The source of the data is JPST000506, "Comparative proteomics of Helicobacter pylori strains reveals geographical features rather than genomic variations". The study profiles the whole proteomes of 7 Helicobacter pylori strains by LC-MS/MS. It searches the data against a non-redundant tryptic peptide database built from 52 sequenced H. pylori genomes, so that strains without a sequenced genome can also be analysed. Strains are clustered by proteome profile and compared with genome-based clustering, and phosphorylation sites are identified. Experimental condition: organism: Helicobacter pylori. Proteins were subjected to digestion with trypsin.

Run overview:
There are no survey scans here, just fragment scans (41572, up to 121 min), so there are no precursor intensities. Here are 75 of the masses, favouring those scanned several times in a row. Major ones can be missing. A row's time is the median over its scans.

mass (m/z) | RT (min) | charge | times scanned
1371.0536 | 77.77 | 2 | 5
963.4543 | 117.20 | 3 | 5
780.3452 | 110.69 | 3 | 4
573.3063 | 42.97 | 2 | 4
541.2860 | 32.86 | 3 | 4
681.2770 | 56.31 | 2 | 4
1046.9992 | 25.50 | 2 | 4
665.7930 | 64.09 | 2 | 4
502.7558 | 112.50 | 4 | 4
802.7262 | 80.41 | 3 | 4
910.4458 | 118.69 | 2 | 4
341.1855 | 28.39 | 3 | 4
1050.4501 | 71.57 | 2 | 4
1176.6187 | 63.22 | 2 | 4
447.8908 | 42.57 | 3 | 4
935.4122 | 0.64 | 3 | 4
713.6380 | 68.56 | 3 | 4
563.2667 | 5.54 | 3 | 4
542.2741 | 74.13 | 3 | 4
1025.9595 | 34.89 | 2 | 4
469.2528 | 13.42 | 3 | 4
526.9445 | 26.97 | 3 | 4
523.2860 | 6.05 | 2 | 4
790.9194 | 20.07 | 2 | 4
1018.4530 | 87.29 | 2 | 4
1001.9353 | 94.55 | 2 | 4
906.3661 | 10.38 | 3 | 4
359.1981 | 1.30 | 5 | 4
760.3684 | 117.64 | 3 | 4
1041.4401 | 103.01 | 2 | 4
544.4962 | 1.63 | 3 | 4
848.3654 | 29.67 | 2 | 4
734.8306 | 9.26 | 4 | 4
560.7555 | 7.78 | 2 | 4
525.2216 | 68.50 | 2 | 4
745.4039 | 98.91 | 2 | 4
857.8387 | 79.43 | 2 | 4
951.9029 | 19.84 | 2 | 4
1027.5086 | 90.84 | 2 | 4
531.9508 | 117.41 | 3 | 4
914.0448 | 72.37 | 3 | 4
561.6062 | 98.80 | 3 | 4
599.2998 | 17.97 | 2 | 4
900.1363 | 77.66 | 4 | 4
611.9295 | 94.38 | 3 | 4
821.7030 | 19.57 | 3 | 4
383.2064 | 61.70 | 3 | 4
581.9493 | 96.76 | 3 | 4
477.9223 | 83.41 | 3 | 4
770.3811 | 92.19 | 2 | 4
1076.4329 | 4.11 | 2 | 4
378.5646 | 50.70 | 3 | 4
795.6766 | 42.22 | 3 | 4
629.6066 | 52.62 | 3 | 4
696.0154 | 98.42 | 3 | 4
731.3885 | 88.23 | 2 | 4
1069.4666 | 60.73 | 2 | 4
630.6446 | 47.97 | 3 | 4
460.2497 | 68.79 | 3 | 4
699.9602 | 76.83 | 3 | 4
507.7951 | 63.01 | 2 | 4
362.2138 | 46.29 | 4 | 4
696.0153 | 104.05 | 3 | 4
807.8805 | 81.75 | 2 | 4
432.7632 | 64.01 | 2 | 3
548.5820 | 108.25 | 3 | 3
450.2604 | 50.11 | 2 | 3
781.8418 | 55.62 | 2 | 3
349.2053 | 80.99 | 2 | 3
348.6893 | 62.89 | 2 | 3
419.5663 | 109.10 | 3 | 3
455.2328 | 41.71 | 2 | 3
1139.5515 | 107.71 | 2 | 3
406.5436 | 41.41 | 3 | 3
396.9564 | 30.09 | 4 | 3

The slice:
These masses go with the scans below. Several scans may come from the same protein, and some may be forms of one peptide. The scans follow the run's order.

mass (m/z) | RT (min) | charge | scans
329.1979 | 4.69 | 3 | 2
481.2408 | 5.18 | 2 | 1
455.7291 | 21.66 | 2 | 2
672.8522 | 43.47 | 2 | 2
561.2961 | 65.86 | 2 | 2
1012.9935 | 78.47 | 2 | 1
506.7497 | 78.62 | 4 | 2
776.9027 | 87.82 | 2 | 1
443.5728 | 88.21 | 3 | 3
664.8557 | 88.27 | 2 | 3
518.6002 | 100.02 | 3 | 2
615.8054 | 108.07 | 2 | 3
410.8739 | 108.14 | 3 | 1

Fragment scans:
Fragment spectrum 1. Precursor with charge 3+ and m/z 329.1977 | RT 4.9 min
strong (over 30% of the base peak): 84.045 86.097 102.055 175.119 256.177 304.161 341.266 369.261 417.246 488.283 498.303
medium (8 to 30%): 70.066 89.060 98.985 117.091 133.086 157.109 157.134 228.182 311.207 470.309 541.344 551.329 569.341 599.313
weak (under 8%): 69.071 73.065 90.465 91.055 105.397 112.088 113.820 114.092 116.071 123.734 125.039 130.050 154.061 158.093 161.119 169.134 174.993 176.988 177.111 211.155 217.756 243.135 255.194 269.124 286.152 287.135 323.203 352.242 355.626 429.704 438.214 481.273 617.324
Annotated peaks:
m/z 175.119: y1
m/z 304.161: y2
m/z 417.246: y3
m/z 488.283: y4
m/z 617.324: y5
m/z 256.177: b2
m/z 369.261: b3
m/z 498.303: b4
m/z 569.341: b5
m/z 157.109: y1-H2O
m/z 158.093: y1-NH3
m/z 286.152: y2-H2O
m/z 287.135: y2-NH3
m/z 599.313: y5-H2O
m/z 481.273: b4-NH3
m/z 551.329: b5-H2O
m/z 228.182: a2
m/z 341.266: a3
m/z 470.309: a4
m/z 541.344: a5
m/z 243.135: int LE
m/z 84.045: imm(E-H2O)
m/z 86.097: imm(L/I)
m/z 102.055: imm(E)
m/z 112.088: imm(R-NH3)
Proposed sequence: RVLEAIER
Assignment confidence: 99%
Source protein: Cytochrome c oxidase, monoheme subunit, membrane-bound (FixO) (HP_0145, O24956)

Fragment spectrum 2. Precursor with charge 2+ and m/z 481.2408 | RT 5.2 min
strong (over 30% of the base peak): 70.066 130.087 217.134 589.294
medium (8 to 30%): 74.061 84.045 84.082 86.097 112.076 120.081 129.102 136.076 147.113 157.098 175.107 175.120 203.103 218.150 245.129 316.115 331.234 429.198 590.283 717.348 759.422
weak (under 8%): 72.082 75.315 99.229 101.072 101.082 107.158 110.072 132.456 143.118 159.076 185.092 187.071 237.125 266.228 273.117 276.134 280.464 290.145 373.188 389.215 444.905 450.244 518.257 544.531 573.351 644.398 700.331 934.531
Annotated peaks:
m/z 175.120: y1
m/z 290.145: y2
m/z 389.215: y3
m/z 518.257: y4
m/z 589.294: y5
m/z 717.348: y6
m/z 245.129: b2
m/z 373.188: b3
m/z 273.117: y2-NH3
m/z 700.331: y6-NH3
m/z 217.134: a2
m/z 276.134: int FQ
m/z 70.066: imm(P)
m/z 72.082: imm(V)
m/z 84.045: imm(E-H2O)
m/z 101.072: imm(Q)
m/z 120.081: imm(F)
Proposed sequence: PFQAEVDR
Assignment confidence: 99%
Source protein: Cytochrome c oxidase, monoheme subunit, membrane-bound (FixO) (HP_0145, O24956)

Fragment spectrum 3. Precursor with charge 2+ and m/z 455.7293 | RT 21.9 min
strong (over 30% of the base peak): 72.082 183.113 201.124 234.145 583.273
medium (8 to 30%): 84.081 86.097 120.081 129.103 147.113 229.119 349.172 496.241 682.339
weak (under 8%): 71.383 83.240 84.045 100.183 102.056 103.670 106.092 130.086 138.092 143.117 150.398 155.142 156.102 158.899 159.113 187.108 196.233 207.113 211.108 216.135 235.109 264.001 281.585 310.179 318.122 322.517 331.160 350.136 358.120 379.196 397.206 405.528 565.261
Annotated peaks:
m/z 147.113: y1
m/z 234.145: y2
m/z 349.172: y3
m/z 496.241: y4
m/z 583.273: y5
m/z 682.339: y6
m/z 229.119: b2
m/z 129.103: y1-H2O
m/z 130.086: y1-NH3
m/z 216.135: y2-H2O
m/z 331.160: y3-H2O
m/z 565.261: y5-H2O
m/z 211.108: b2-H2O
m/z 310.179: b3-H2O
m/z 397.206: b4-H2O
m/z 102.056: a1
m/z 201.124: a2
m/z 159.113: int VS-CO
m/z 187.108: int VS
m/z 207.113: int SF-CO
m/z 235.109: int SF
m/z 350.136: int SFD
m/z 72.082: imm(V)
m/z 84.045: imm(E-H2O)
m/z 84.081: imm(K-NH3)
m/z 120.081: imm(F)
Proposed sequence: EVVSFDSK
Assignment confidence: 99%
Source protein: Peptide deformylase (def, Q9ZL51)

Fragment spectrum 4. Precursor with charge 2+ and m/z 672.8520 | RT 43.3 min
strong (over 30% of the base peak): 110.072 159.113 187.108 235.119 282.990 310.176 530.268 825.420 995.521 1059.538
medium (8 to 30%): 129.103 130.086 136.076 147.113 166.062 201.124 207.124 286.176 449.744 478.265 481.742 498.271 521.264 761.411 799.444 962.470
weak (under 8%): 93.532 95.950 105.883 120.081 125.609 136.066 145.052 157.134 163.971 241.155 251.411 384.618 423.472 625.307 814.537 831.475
Annotated peaks:
m/z 147.113: y1
m/z 310.176: y2
m/z 478.265: y4
m/z 625.307: y5
m/z 825.420: y7
m/z 962.470: y8
m/z 481.742: y8^2
m/z 1059.538: y9
m/z 530.268: y9^2
m/z 187.108: b2
m/z 286.176: b3
m/z 129.103: y1-H2O
m/z 130.086: y1-NH3
m/z 449.744: y8-CH4SO^2
m/z 498.271: y9-CH4SO^2
m/z 521.264: y9-H2O^2
m/z 159.113: a2
m/z 201.124: int SI
m/z 207.124: int PH-CO
m/z 235.119: int PH
m/z 110.072: imm(H)
m/z 136.076: imm(Y)
Proposed sequence: SVVPHSIM[+15.9949]PAYK
Assignment confidence: 98%
Source protein: Cytochrome c oxidase, monoheme subunit, membrane-bound (FixO) (HP_0145, O24956)

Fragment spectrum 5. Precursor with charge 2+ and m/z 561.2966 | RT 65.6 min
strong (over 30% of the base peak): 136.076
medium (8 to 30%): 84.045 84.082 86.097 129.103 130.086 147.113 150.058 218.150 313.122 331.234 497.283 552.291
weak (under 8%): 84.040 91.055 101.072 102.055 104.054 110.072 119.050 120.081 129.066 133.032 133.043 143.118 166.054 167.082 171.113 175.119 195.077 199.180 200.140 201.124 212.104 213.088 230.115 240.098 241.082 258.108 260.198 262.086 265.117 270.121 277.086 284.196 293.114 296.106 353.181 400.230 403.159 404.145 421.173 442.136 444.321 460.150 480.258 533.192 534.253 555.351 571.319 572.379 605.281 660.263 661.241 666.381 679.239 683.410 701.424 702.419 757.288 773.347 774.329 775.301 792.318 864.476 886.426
Annotated peaks:
m/z 147.113: y1
m/z 218.150: y2
m/z 331.234: y3
m/z 444.321: y4
m/z 572.379: y5
m/z 701.424: y6
m/z 864.476: y7
m/z 258.108: b2
m/z 421.173: b3
m/z 129.103: y1-H2O
m/z 130.086: y1-NH3
m/z 200.140: y2-H2O
m/z 201.124: y2-NH3
m/z 555.351: y5-NH3
m/z 683.410: y6-H2O
m/z 240.098: b2-H2O
m/z 241.082: b2-NH3
m/z 403.159: b3-H2O
m/z 404.145: b3-NH3
m/z 533.192: b4-NH3
m/z 660.263: b5-H2O
m/z 661.241: b5-NH3
m/z 773.347: b6-H2O
m/z 774.329: b6-NH3
m/z 886.426: b7-H2O
m/z 101.072: a1
m/z 230.115: a2
m/z 552.291: precursor-H2O^2
m/z 265.117: int EY-CO
m/z 293.114: int EY
m/z 534.253: int YEQL
m/z 84.045: imm(E-H2O)
m/z 84.082: imm(K-NH3)
m/z 86.097: imm(L/I)
m/z 102.055: imm(E)
m/z 136.076: imm(Y)
Proposed sequence: QEYEQLIAK
Assignment confidence: 99%
Source protein: Keratin, type I cytoskeletal 9 (KRT9, P35527, Homo sapiens) (or a close relative), a common contaminant

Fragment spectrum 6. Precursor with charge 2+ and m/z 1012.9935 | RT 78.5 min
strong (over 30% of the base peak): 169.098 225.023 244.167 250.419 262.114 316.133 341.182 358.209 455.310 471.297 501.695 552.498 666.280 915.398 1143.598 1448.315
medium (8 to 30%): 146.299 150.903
Annotated peaks:
m/z 244.167: y2
m/z 358.209: y3
m/z 471.297: y4
m/z 666.280: b6
m/z 341.182: y3-NH3
Proposed sequence: EDGVQHKEDC[+57.0215]LEIINPK with an M+1 precursor
Assignment confidence: 90%
Source protein: Peptide deformylase (def, Q9ZL51)

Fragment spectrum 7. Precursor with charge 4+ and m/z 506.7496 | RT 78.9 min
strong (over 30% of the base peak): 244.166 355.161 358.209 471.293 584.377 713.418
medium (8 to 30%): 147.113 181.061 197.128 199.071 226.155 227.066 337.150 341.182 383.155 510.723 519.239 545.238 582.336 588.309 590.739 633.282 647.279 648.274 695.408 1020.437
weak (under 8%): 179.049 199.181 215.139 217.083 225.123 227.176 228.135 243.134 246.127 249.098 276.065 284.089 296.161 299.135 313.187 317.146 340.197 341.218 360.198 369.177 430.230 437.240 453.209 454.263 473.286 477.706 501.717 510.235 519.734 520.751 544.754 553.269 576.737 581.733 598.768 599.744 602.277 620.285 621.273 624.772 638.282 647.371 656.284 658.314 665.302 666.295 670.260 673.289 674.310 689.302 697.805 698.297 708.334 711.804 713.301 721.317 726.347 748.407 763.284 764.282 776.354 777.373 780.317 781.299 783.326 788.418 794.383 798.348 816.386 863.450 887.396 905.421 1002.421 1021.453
Annotated peaks:
m/z 147.113: y1
m/z 244.166: y2
m/z 358.209: y3
m/z 471.293: y4
m/z 584.377: y5
m/z 713.418: y6
m/z 794.383: b7
m/z 519.734: b9^2
m/z 599.744: b10^2
m/z 656.284: b11^2
m/z 226.155: y2-H2O
m/z 340.197: y3-H2O
m/z 341.182: y3-NH3
m/z 454.263: y4-NH3
m/z 695.408: y6-H2O
m/z 227.066: b2-H2O
m/z 284.089: b3-H2O
m/z 383.155: b4-H2O
m/z 648.274: b6-H2O
m/z 905.421: b8-H2O
m/z 453.209: b8-H2O^2
m/z 1020.437: b9-H2O
m/z 510.723: b9-H2O^2
m/z 590.739: b10-H2O^2
m/z 647.279: b11-H2O^2
m/z 711.804: b12-H2O^2
m/z 217.083: a2
m/z 199.181: int II-CO
m/z 215.139: int LE-CO
m/z 225.123: int LE-H2O
m/z 227.176: int II
m/z 228.135: int VQ
m/z 243.134: int LE
m/z 276.065: int DC[+57.0215]
m/z 341.218: int IIN
Proposed sequence: EDGVQHKEDC[+57.0215]LEIINPK
Assignment confidence: 99%
Source protein: Peptide deformylase (def, Q9ZL51)
Probable co-eluting peptide: DRTGVEASLDIQGR/3 at m/z 506.26, with y3 360.198, y4 473.286, y5 588.309, b6 658.314, b8 816.386

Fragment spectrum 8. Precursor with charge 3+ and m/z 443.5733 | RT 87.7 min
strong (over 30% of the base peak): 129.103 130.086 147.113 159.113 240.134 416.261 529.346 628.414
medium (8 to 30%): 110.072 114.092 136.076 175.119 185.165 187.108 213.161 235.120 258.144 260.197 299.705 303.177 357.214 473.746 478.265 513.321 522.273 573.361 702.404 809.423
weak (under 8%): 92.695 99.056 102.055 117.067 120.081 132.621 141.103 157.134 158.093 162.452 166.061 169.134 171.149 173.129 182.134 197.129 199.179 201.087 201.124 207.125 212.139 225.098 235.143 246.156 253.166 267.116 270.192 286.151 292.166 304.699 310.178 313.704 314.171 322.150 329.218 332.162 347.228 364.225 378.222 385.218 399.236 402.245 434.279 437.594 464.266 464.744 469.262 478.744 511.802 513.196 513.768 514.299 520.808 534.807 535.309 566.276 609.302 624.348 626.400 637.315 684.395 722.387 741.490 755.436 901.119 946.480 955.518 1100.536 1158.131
Compared with scan 4, this peptide measures about 15.99 Da lighter. Recurring here: scan 4's b2, y1, y2 and y4. Moved by the same mass, divided by the ion's charge: that scan's y5 to 609.302, y7 to 809.423, y8 to 946.480, y8^2 to 473.746, y9^2 to 522.273.
Annotated peaks:
m/z 147.113: y1
m/z 310.178: y2
m/z 478.265: y4
m/z 609.302: y5
m/z 722.387: y6
m/z 809.423: y7
m/z 946.480: y8
m/z 473.746: y8^2
m/z 522.273: y9^2
m/z 187.108: b2
m/z 129.103: y1-H2O
m/z 130.086: y1-NH3
m/z 292.166: y2-H2O
m/z 464.744: y8-H2O^2
m/z 513.768: y9-NH3^2
m/z 702.404: b7-H2O
m/z 159.113: a2
m/z 322.150: int PHS
m/z 332.162: int SIM
m/z 566.276: int PHSIM
m/z 110.072: imm(H)
m/z 136.076: imm(Y)
Proposed sequence: SVVPHSIMPAYK
Assignment confidence: 99%
Source protein: Cytochrome c oxidase, monoheme subunit, membrane-bound (FixO) (HP_0145, O24956)
Probable co-eluting peptide: LRDKLEEALLK/3 at m/z 443.27, with y2 260.197, b2 270.192, b3 385.218, y5 573.361, b5 626.400, b6 755.436, b8 955.518

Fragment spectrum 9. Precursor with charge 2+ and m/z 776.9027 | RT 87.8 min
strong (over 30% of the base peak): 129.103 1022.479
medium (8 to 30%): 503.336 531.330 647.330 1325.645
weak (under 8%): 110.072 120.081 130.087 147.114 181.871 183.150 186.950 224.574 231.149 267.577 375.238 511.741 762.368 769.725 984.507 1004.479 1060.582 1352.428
Annotated peaks:
m/z 147.114: y1
m/z 647.330: y6
m/z 762.368: y7
m/z 1022.479: y9
m/z 511.741: y9^2
m/z 1325.645: y12
m/z 375.238: b3
m/z 531.330: b5
m/z 129.103: y1-H2O
m/z 130.087: y1-NH3
m/z 1004.479: y9-H2O
m/z 503.336: a5
m/z 120.081: imm(F)
Proposed sequence: KVFGVPYDTENGVK
Assignment confidence: 90%
Source protein: Cytochrome c oxidase, monoheme subunit, membrane-bound (FixO) (HP_0145, O24956)

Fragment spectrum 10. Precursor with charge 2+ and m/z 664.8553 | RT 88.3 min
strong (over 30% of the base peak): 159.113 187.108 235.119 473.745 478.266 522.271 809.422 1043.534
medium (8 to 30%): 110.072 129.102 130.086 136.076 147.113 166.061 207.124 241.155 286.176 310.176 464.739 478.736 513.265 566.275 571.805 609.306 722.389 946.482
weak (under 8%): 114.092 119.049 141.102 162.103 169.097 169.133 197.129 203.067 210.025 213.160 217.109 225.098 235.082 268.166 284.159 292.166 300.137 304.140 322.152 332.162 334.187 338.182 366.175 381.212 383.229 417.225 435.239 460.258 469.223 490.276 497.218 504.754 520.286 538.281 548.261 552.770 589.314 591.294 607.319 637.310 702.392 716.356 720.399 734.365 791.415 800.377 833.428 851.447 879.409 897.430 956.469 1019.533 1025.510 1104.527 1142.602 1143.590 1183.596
The same neutral mass as scan 8, at another charge. Recurring here: that scan's y2, y4, y5, y6, y7, y8, y8^2 and y9^2.
Annotated peaks:
m/z 147.113: y1
m/z 310.176: y2
m/z 381.212: y3
m/z 478.266: y4
m/z 609.306: y5
m/z 722.389: y6
m/z 809.422: y7
m/z 946.482: y8
m/z 473.745: y8^2
m/z 1043.534: y9
m/z 522.271: y9^2
m/z 1142.602: y10
m/z 571.805: y10^2
m/z 187.108: b2
m/z 286.176: b3
m/z 383.229: b4
m/z 520.286: b5
m/z 607.319: b6
m/z 720.399: b7
m/z 851.447: b8
m/z 1019.533: b10
m/z 129.102: y1-H2O
m/z 130.086: y1-NH3
m/z 292.166: y2-H2O
m/z 460.258: y4-H2O
m/z 791.415: y7-H2O
m/z 464.739: y8-H2O^2
m/z 513.265: y9-H2O^2
m/z 169.097: b2-H2O
m/z 268.166: b3-H2O
m/z 589.314: b6-H2O
m/z 702.392: b7-H2O
m/z 833.428: b8-H2O
m/z 417.225: b8-H2O^2
m/z 159.113: a2
m/z 169.133: int VP-CO
m/z 197.129: int VP
m/z 207.124: int PH-CO
m/z 225.098: int HS
m/z 235.119: int PH
m/z 300.137: int MPA
m/z 304.140: int PHS-H2O
m/z 322.152: int PHS
m/z 332.162: int SIM
m/z 334.187: int VPH
m/z 338.182: int HSI
m/z 469.223: int HSIM
m/z 566.275: int PHSIM
m/z 110.072: imm(H)
m/z 136.076: imm(Y)
Proposed sequence: SVVPHSIMPAYK
Assignment confidence: 99%
Source protein: Cytochrome c oxidase, monoheme subunit, membrane-bound (FixO) (HP_0145, O24956)

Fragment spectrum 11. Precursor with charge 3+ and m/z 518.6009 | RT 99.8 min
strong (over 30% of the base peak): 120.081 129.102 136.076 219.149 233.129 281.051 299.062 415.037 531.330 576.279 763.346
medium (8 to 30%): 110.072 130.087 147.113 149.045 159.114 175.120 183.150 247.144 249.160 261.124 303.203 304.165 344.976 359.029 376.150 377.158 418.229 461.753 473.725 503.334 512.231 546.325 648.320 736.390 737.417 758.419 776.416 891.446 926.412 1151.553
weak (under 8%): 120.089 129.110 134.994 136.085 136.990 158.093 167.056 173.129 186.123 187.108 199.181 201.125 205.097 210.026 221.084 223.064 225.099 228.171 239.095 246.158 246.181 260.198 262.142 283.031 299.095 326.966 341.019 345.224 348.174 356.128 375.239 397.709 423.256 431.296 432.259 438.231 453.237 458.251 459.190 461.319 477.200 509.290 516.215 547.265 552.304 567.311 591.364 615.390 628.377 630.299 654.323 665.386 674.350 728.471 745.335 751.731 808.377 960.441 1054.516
Against scan 9, the neutral mass is about 0.99 Da heavier. Shared peaks include that scan's b3, b5 and y1. Shifted by that mass, divided by the ion's charge: that scan's y6 to 648.320, y7 to 763.346, y9^2 to 512.231.
Annotated peaks:
m/z 147.113: y1
m/z 246.181: y2
m/z 303.203: y3
m/z 418.229: y4
m/z 547.265: y5
m/z 648.320: y6
m/z 763.346: y7
m/z 926.412: y8
m/z 512.231: y9^2
m/z 228.171: b2
m/z 375.239: b3
m/z 432.259: b4
m/z 531.330: b5
m/z 628.377: b6
m/z 129.102: y1-H2O
m/z 130.087: y1-NH3
m/z 745.335: y7-H2O
m/z 503.334: a5
m/z 304.165: int VFG
m/z 376.150: int PYD
m/z 477.200: int PYDT
m/z 120.081: imm(F)
m/z 136.076: imm(Y)
Proposed sequence: KVFGVPYDTEN[+0.9840]GVK
Assignment confidence: 99%
Source protein: Cytochrome c oxidase, monoheme subunit, membrane-bound (FixO) (HP_0145, O24956)

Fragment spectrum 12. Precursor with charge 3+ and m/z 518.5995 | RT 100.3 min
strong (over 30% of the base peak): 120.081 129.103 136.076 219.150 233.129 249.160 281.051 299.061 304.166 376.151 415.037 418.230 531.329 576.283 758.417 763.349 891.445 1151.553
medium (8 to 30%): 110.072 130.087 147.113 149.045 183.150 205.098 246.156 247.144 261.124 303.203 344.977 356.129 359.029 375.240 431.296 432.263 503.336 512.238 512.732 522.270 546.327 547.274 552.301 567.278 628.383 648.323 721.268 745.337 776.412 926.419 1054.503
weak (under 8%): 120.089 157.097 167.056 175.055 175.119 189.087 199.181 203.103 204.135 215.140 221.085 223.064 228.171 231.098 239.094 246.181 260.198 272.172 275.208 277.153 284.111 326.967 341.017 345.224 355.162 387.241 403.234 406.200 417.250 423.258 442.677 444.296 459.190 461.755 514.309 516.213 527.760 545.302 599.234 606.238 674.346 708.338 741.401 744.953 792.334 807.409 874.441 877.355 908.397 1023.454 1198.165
Same precursor as scan 11. Recurring here: that scan's y2, y3, y4, y5, y6, y7, y8 and y9^2.
Annotated peaks:
m/z 147.113: y1
m/z 246.181: y2
m/z 303.203: y3
m/z 418.230: y4
m/z 547.274: y5
m/z 648.323: y6
m/z 763.349: y7
m/z 926.419: y8
m/z 1023.454: y9
m/z 512.238: y9^2
m/z 228.171: b2
m/z 375.240: b3
m/z 432.263: b4
m/z 531.329: b5
m/z 628.383: b6
m/z 129.103: y1-H2O
m/z 130.087: y1-NH3
m/z 745.337: y7-H2O
m/z 908.397: y8-H2O
m/z 514.309: b5-NH3
m/z 503.336: a5
m/z 304.166: int VFG
m/z 376.151: int PYD
m/z 403.234: int VFGV
m/z 606.238: int PYDTE
m/z 721.268: int PYDTEN[+0.9840]
m/z 120.081: imm(F)
m/z 136.076: imm(Y)
Proposed sequence: KVFGVPYDTEN[+0.9840]GVK
Assignment confidence: 99%
Source protein: Cytochrome c oxidase, monoheme subunit, membrane-bound (FixO) (HP_0145, O24956)

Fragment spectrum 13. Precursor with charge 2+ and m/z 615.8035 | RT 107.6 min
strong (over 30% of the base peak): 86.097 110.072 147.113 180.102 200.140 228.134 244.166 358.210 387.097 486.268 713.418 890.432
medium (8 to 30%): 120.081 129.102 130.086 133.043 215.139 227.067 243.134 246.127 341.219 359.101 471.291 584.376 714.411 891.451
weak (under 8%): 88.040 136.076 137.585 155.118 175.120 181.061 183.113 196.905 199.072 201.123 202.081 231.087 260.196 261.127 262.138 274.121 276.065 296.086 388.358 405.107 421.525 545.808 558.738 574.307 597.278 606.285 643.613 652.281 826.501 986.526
Against scan 7, the neutral mass is about 793.38 Da lighter. Recurring here: scan 7's y1, y2, y3, y4, y5 and y6.
Annotated peaks:
m/z 147.113: y1
m/z 244.166: y2
m/z 358.210: y3
m/z 471.291: y4
m/z 584.376: y5
m/z 713.418: y6
m/z 826.501: y7
m/z 986.526: y8
m/z 405.107: b3
m/z 129.102: y1-H2O
m/z 130.086: y1-NH3
m/z 227.067: b2-H2O
m/z 387.097: b3-H2O
m/z 341.219: int IIN
m/z 86.097: imm(L/I)
m/z 88.040: imm(D)
m/z 133.043: imm(C(cam))
Proposed sequence: EDC[+57.0215]LEIINPK
Assignment confidence: 99%
Source protein: Peptide deformylase (def, Q9ZL51)

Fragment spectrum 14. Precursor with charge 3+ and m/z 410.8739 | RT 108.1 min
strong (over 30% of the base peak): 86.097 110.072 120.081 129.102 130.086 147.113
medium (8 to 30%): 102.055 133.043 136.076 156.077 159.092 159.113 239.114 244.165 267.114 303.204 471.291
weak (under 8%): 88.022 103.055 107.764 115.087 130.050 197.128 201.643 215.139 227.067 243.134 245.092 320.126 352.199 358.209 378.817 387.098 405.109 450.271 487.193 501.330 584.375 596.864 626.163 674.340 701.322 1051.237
Same neutral mass as scan 13, at another charge. Shared peaks include that scan's b3, y1, y2, y3, y4 and y5.
Annotated peaks:
m/z 147.113: y1
m/z 244.165: y2
m/z 358.209: y3
m/z 471.291: y4
m/z 584.375: y5
m/z 405.109: b3
m/z 129.102: y1-H2O
m/z 130.086: y1-NH3
m/z 227.067: b2-H2O
m/z 387.098: b3-H2O
m/z 102.055: a1
m/z 86.097: imm(L/I)
m/z 133.043: imm(C(cam))
Proposed sequence: EDC[+57.0215]LEIINPK
Assignment confidence: 99%
Source protein: Peptide deformylase (def, Q9ZL51)
Probable co-eluting peptide: THIGQHQEFDFGVK/4 at m/z 411.45, with b2 239.114, y3 303.204, b3 352.199, y4 450.271, b6 674.340

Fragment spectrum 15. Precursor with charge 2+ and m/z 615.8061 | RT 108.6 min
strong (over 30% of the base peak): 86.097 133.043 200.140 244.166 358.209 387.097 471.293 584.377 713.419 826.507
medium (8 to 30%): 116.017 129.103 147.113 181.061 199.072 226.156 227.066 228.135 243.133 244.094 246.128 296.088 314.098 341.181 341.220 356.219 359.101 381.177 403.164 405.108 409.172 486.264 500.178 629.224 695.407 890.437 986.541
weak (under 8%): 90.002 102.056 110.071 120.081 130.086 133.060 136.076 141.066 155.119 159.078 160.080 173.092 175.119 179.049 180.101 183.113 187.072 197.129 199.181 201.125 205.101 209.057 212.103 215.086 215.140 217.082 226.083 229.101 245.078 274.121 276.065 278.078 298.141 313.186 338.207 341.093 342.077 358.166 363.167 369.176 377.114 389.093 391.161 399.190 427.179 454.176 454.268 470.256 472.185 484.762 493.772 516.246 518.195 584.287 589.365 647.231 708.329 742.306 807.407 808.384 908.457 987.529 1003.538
Same neutral mass as scan 14, at another charge and at about the same time. Shared peaks include that scan's b3, y1, y2, y3, y4 and y5.
Annotated peaks:
m/z 147.113: y1
m/z 244.166: y2
m/z 358.209: y3
m/z 471.293: y4
m/z 584.377: y5
m/z 713.419: y6
m/z 826.507: y7
m/z 986.541: y8
m/z 493.772: y8^2
m/z 245.078: b2
m/z 405.108: b3
m/z 518.195: b4
m/z 647.231: b5
m/z 129.103: y1-H2O
m/z 130.086: y1-NH3
m/z 226.156: y2-H2O
m/z 341.181: y3-NH3
m/z 454.268: y4-NH3
m/z 695.407: y6-H2O
m/z 484.762: y8-H2O^2
m/z 227.066: b2-H2O
m/z 387.097: b3-H2O
m/z 500.178: b4-H2O
m/z 629.224: b5-H2O
m/z 742.306: b6-H2O
m/z 102.056: a1
m/z 217.082: a2
m/z 377.114: a3
m/z 200.140: int IN-CO
m/z 212.103: int NP
m/z 215.140: int LE-CO
m/z 228.135: int IN
m/z 243.133: int LE
m/z 246.128: int C[+57.0215]L-CO
m/z 274.121: int C[+57.0215]L
m/z 276.065: int DC[+57.0215]
m/z 338.207: int LEI-H2O
m/z 341.220: int IIN
m/z 356.219: int LEI
m/z 403.164: int C[+57.0215]LE
m/z 516.246: int C[+57.0215]LEI
m/z 86.097: imm(L/I)
m/z 133.043: imm(C(cam))
Proposed sequence: EDC[+57.0215]LEIINPK
Assignment confidence: 99%
Source protein: Peptide deformylase (def, Q9ZL51)

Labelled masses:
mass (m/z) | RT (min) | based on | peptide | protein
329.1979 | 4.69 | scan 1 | RVLEAIER | Cytochrome c oxidase, monoheme subunit, membrane-bound (FixO) (O24956)
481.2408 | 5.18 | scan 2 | PFQAEVDR | Cytochrome c oxidase, monoheme subunit, membrane-bound (FixO) (O24956)
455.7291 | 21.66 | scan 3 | EVVSFDSK | def
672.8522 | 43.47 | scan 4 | SVVPHSIM[+15.9949]PAYK | Cytochrome c oxidase, monoheme subunit, membrane-bound (FixO) (O24956)
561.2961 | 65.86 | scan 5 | QEYEQLIAK | KRT9 of Homo sapiens (or a close relative), a contaminant
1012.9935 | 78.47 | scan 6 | EDGVQHKEDC[+57.0215]LEIINPK with an M+1 precursor | def
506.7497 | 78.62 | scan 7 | EDGVQHKEDC[+57.0215]LEIINPK | def
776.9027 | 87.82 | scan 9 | KVFGVPYDTENGVK | Cytochrome c oxidase, monoheme subunit, membrane-bound (FixO) (O24956)
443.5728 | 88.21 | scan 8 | SVVPHSIMPAYK | Cytochrome c oxidase, monoheme subunit, membrane-bound (FixO) (O24956)
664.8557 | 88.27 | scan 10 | SVVPHSIMPAYK | Cytochrome c oxidase, monoheme subunit, membrane-bound (FixO) (O24956)
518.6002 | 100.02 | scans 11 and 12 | KVFGVPYDTEN[+0.9840]GVK | Cytochrome c oxidase, monoheme subunit, membrane-bound (FixO) (O24956)
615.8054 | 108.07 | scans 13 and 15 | EDC[+57.0215]LEIINPK | def
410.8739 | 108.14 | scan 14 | EDC[+57.0215]LEIINPK | def

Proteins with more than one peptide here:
- Scans 1, 2, 4, 8, 9, 10, 11 and 12: 4 peptides of Cytochrome c oxidase, monoheme subunit, membrane-bound (FixO) (HP_0145, O24956). These scans cover residues 71-78, 126-137, 158-171 and 197-204 of its 232 residues.
- Scans 3, 6, 7, 13, 14 and 15: 3 peptides of Peptide deformylase (def, Q9ZL51). These scans cover residues 20-27 and 66-82 of its 174 residues.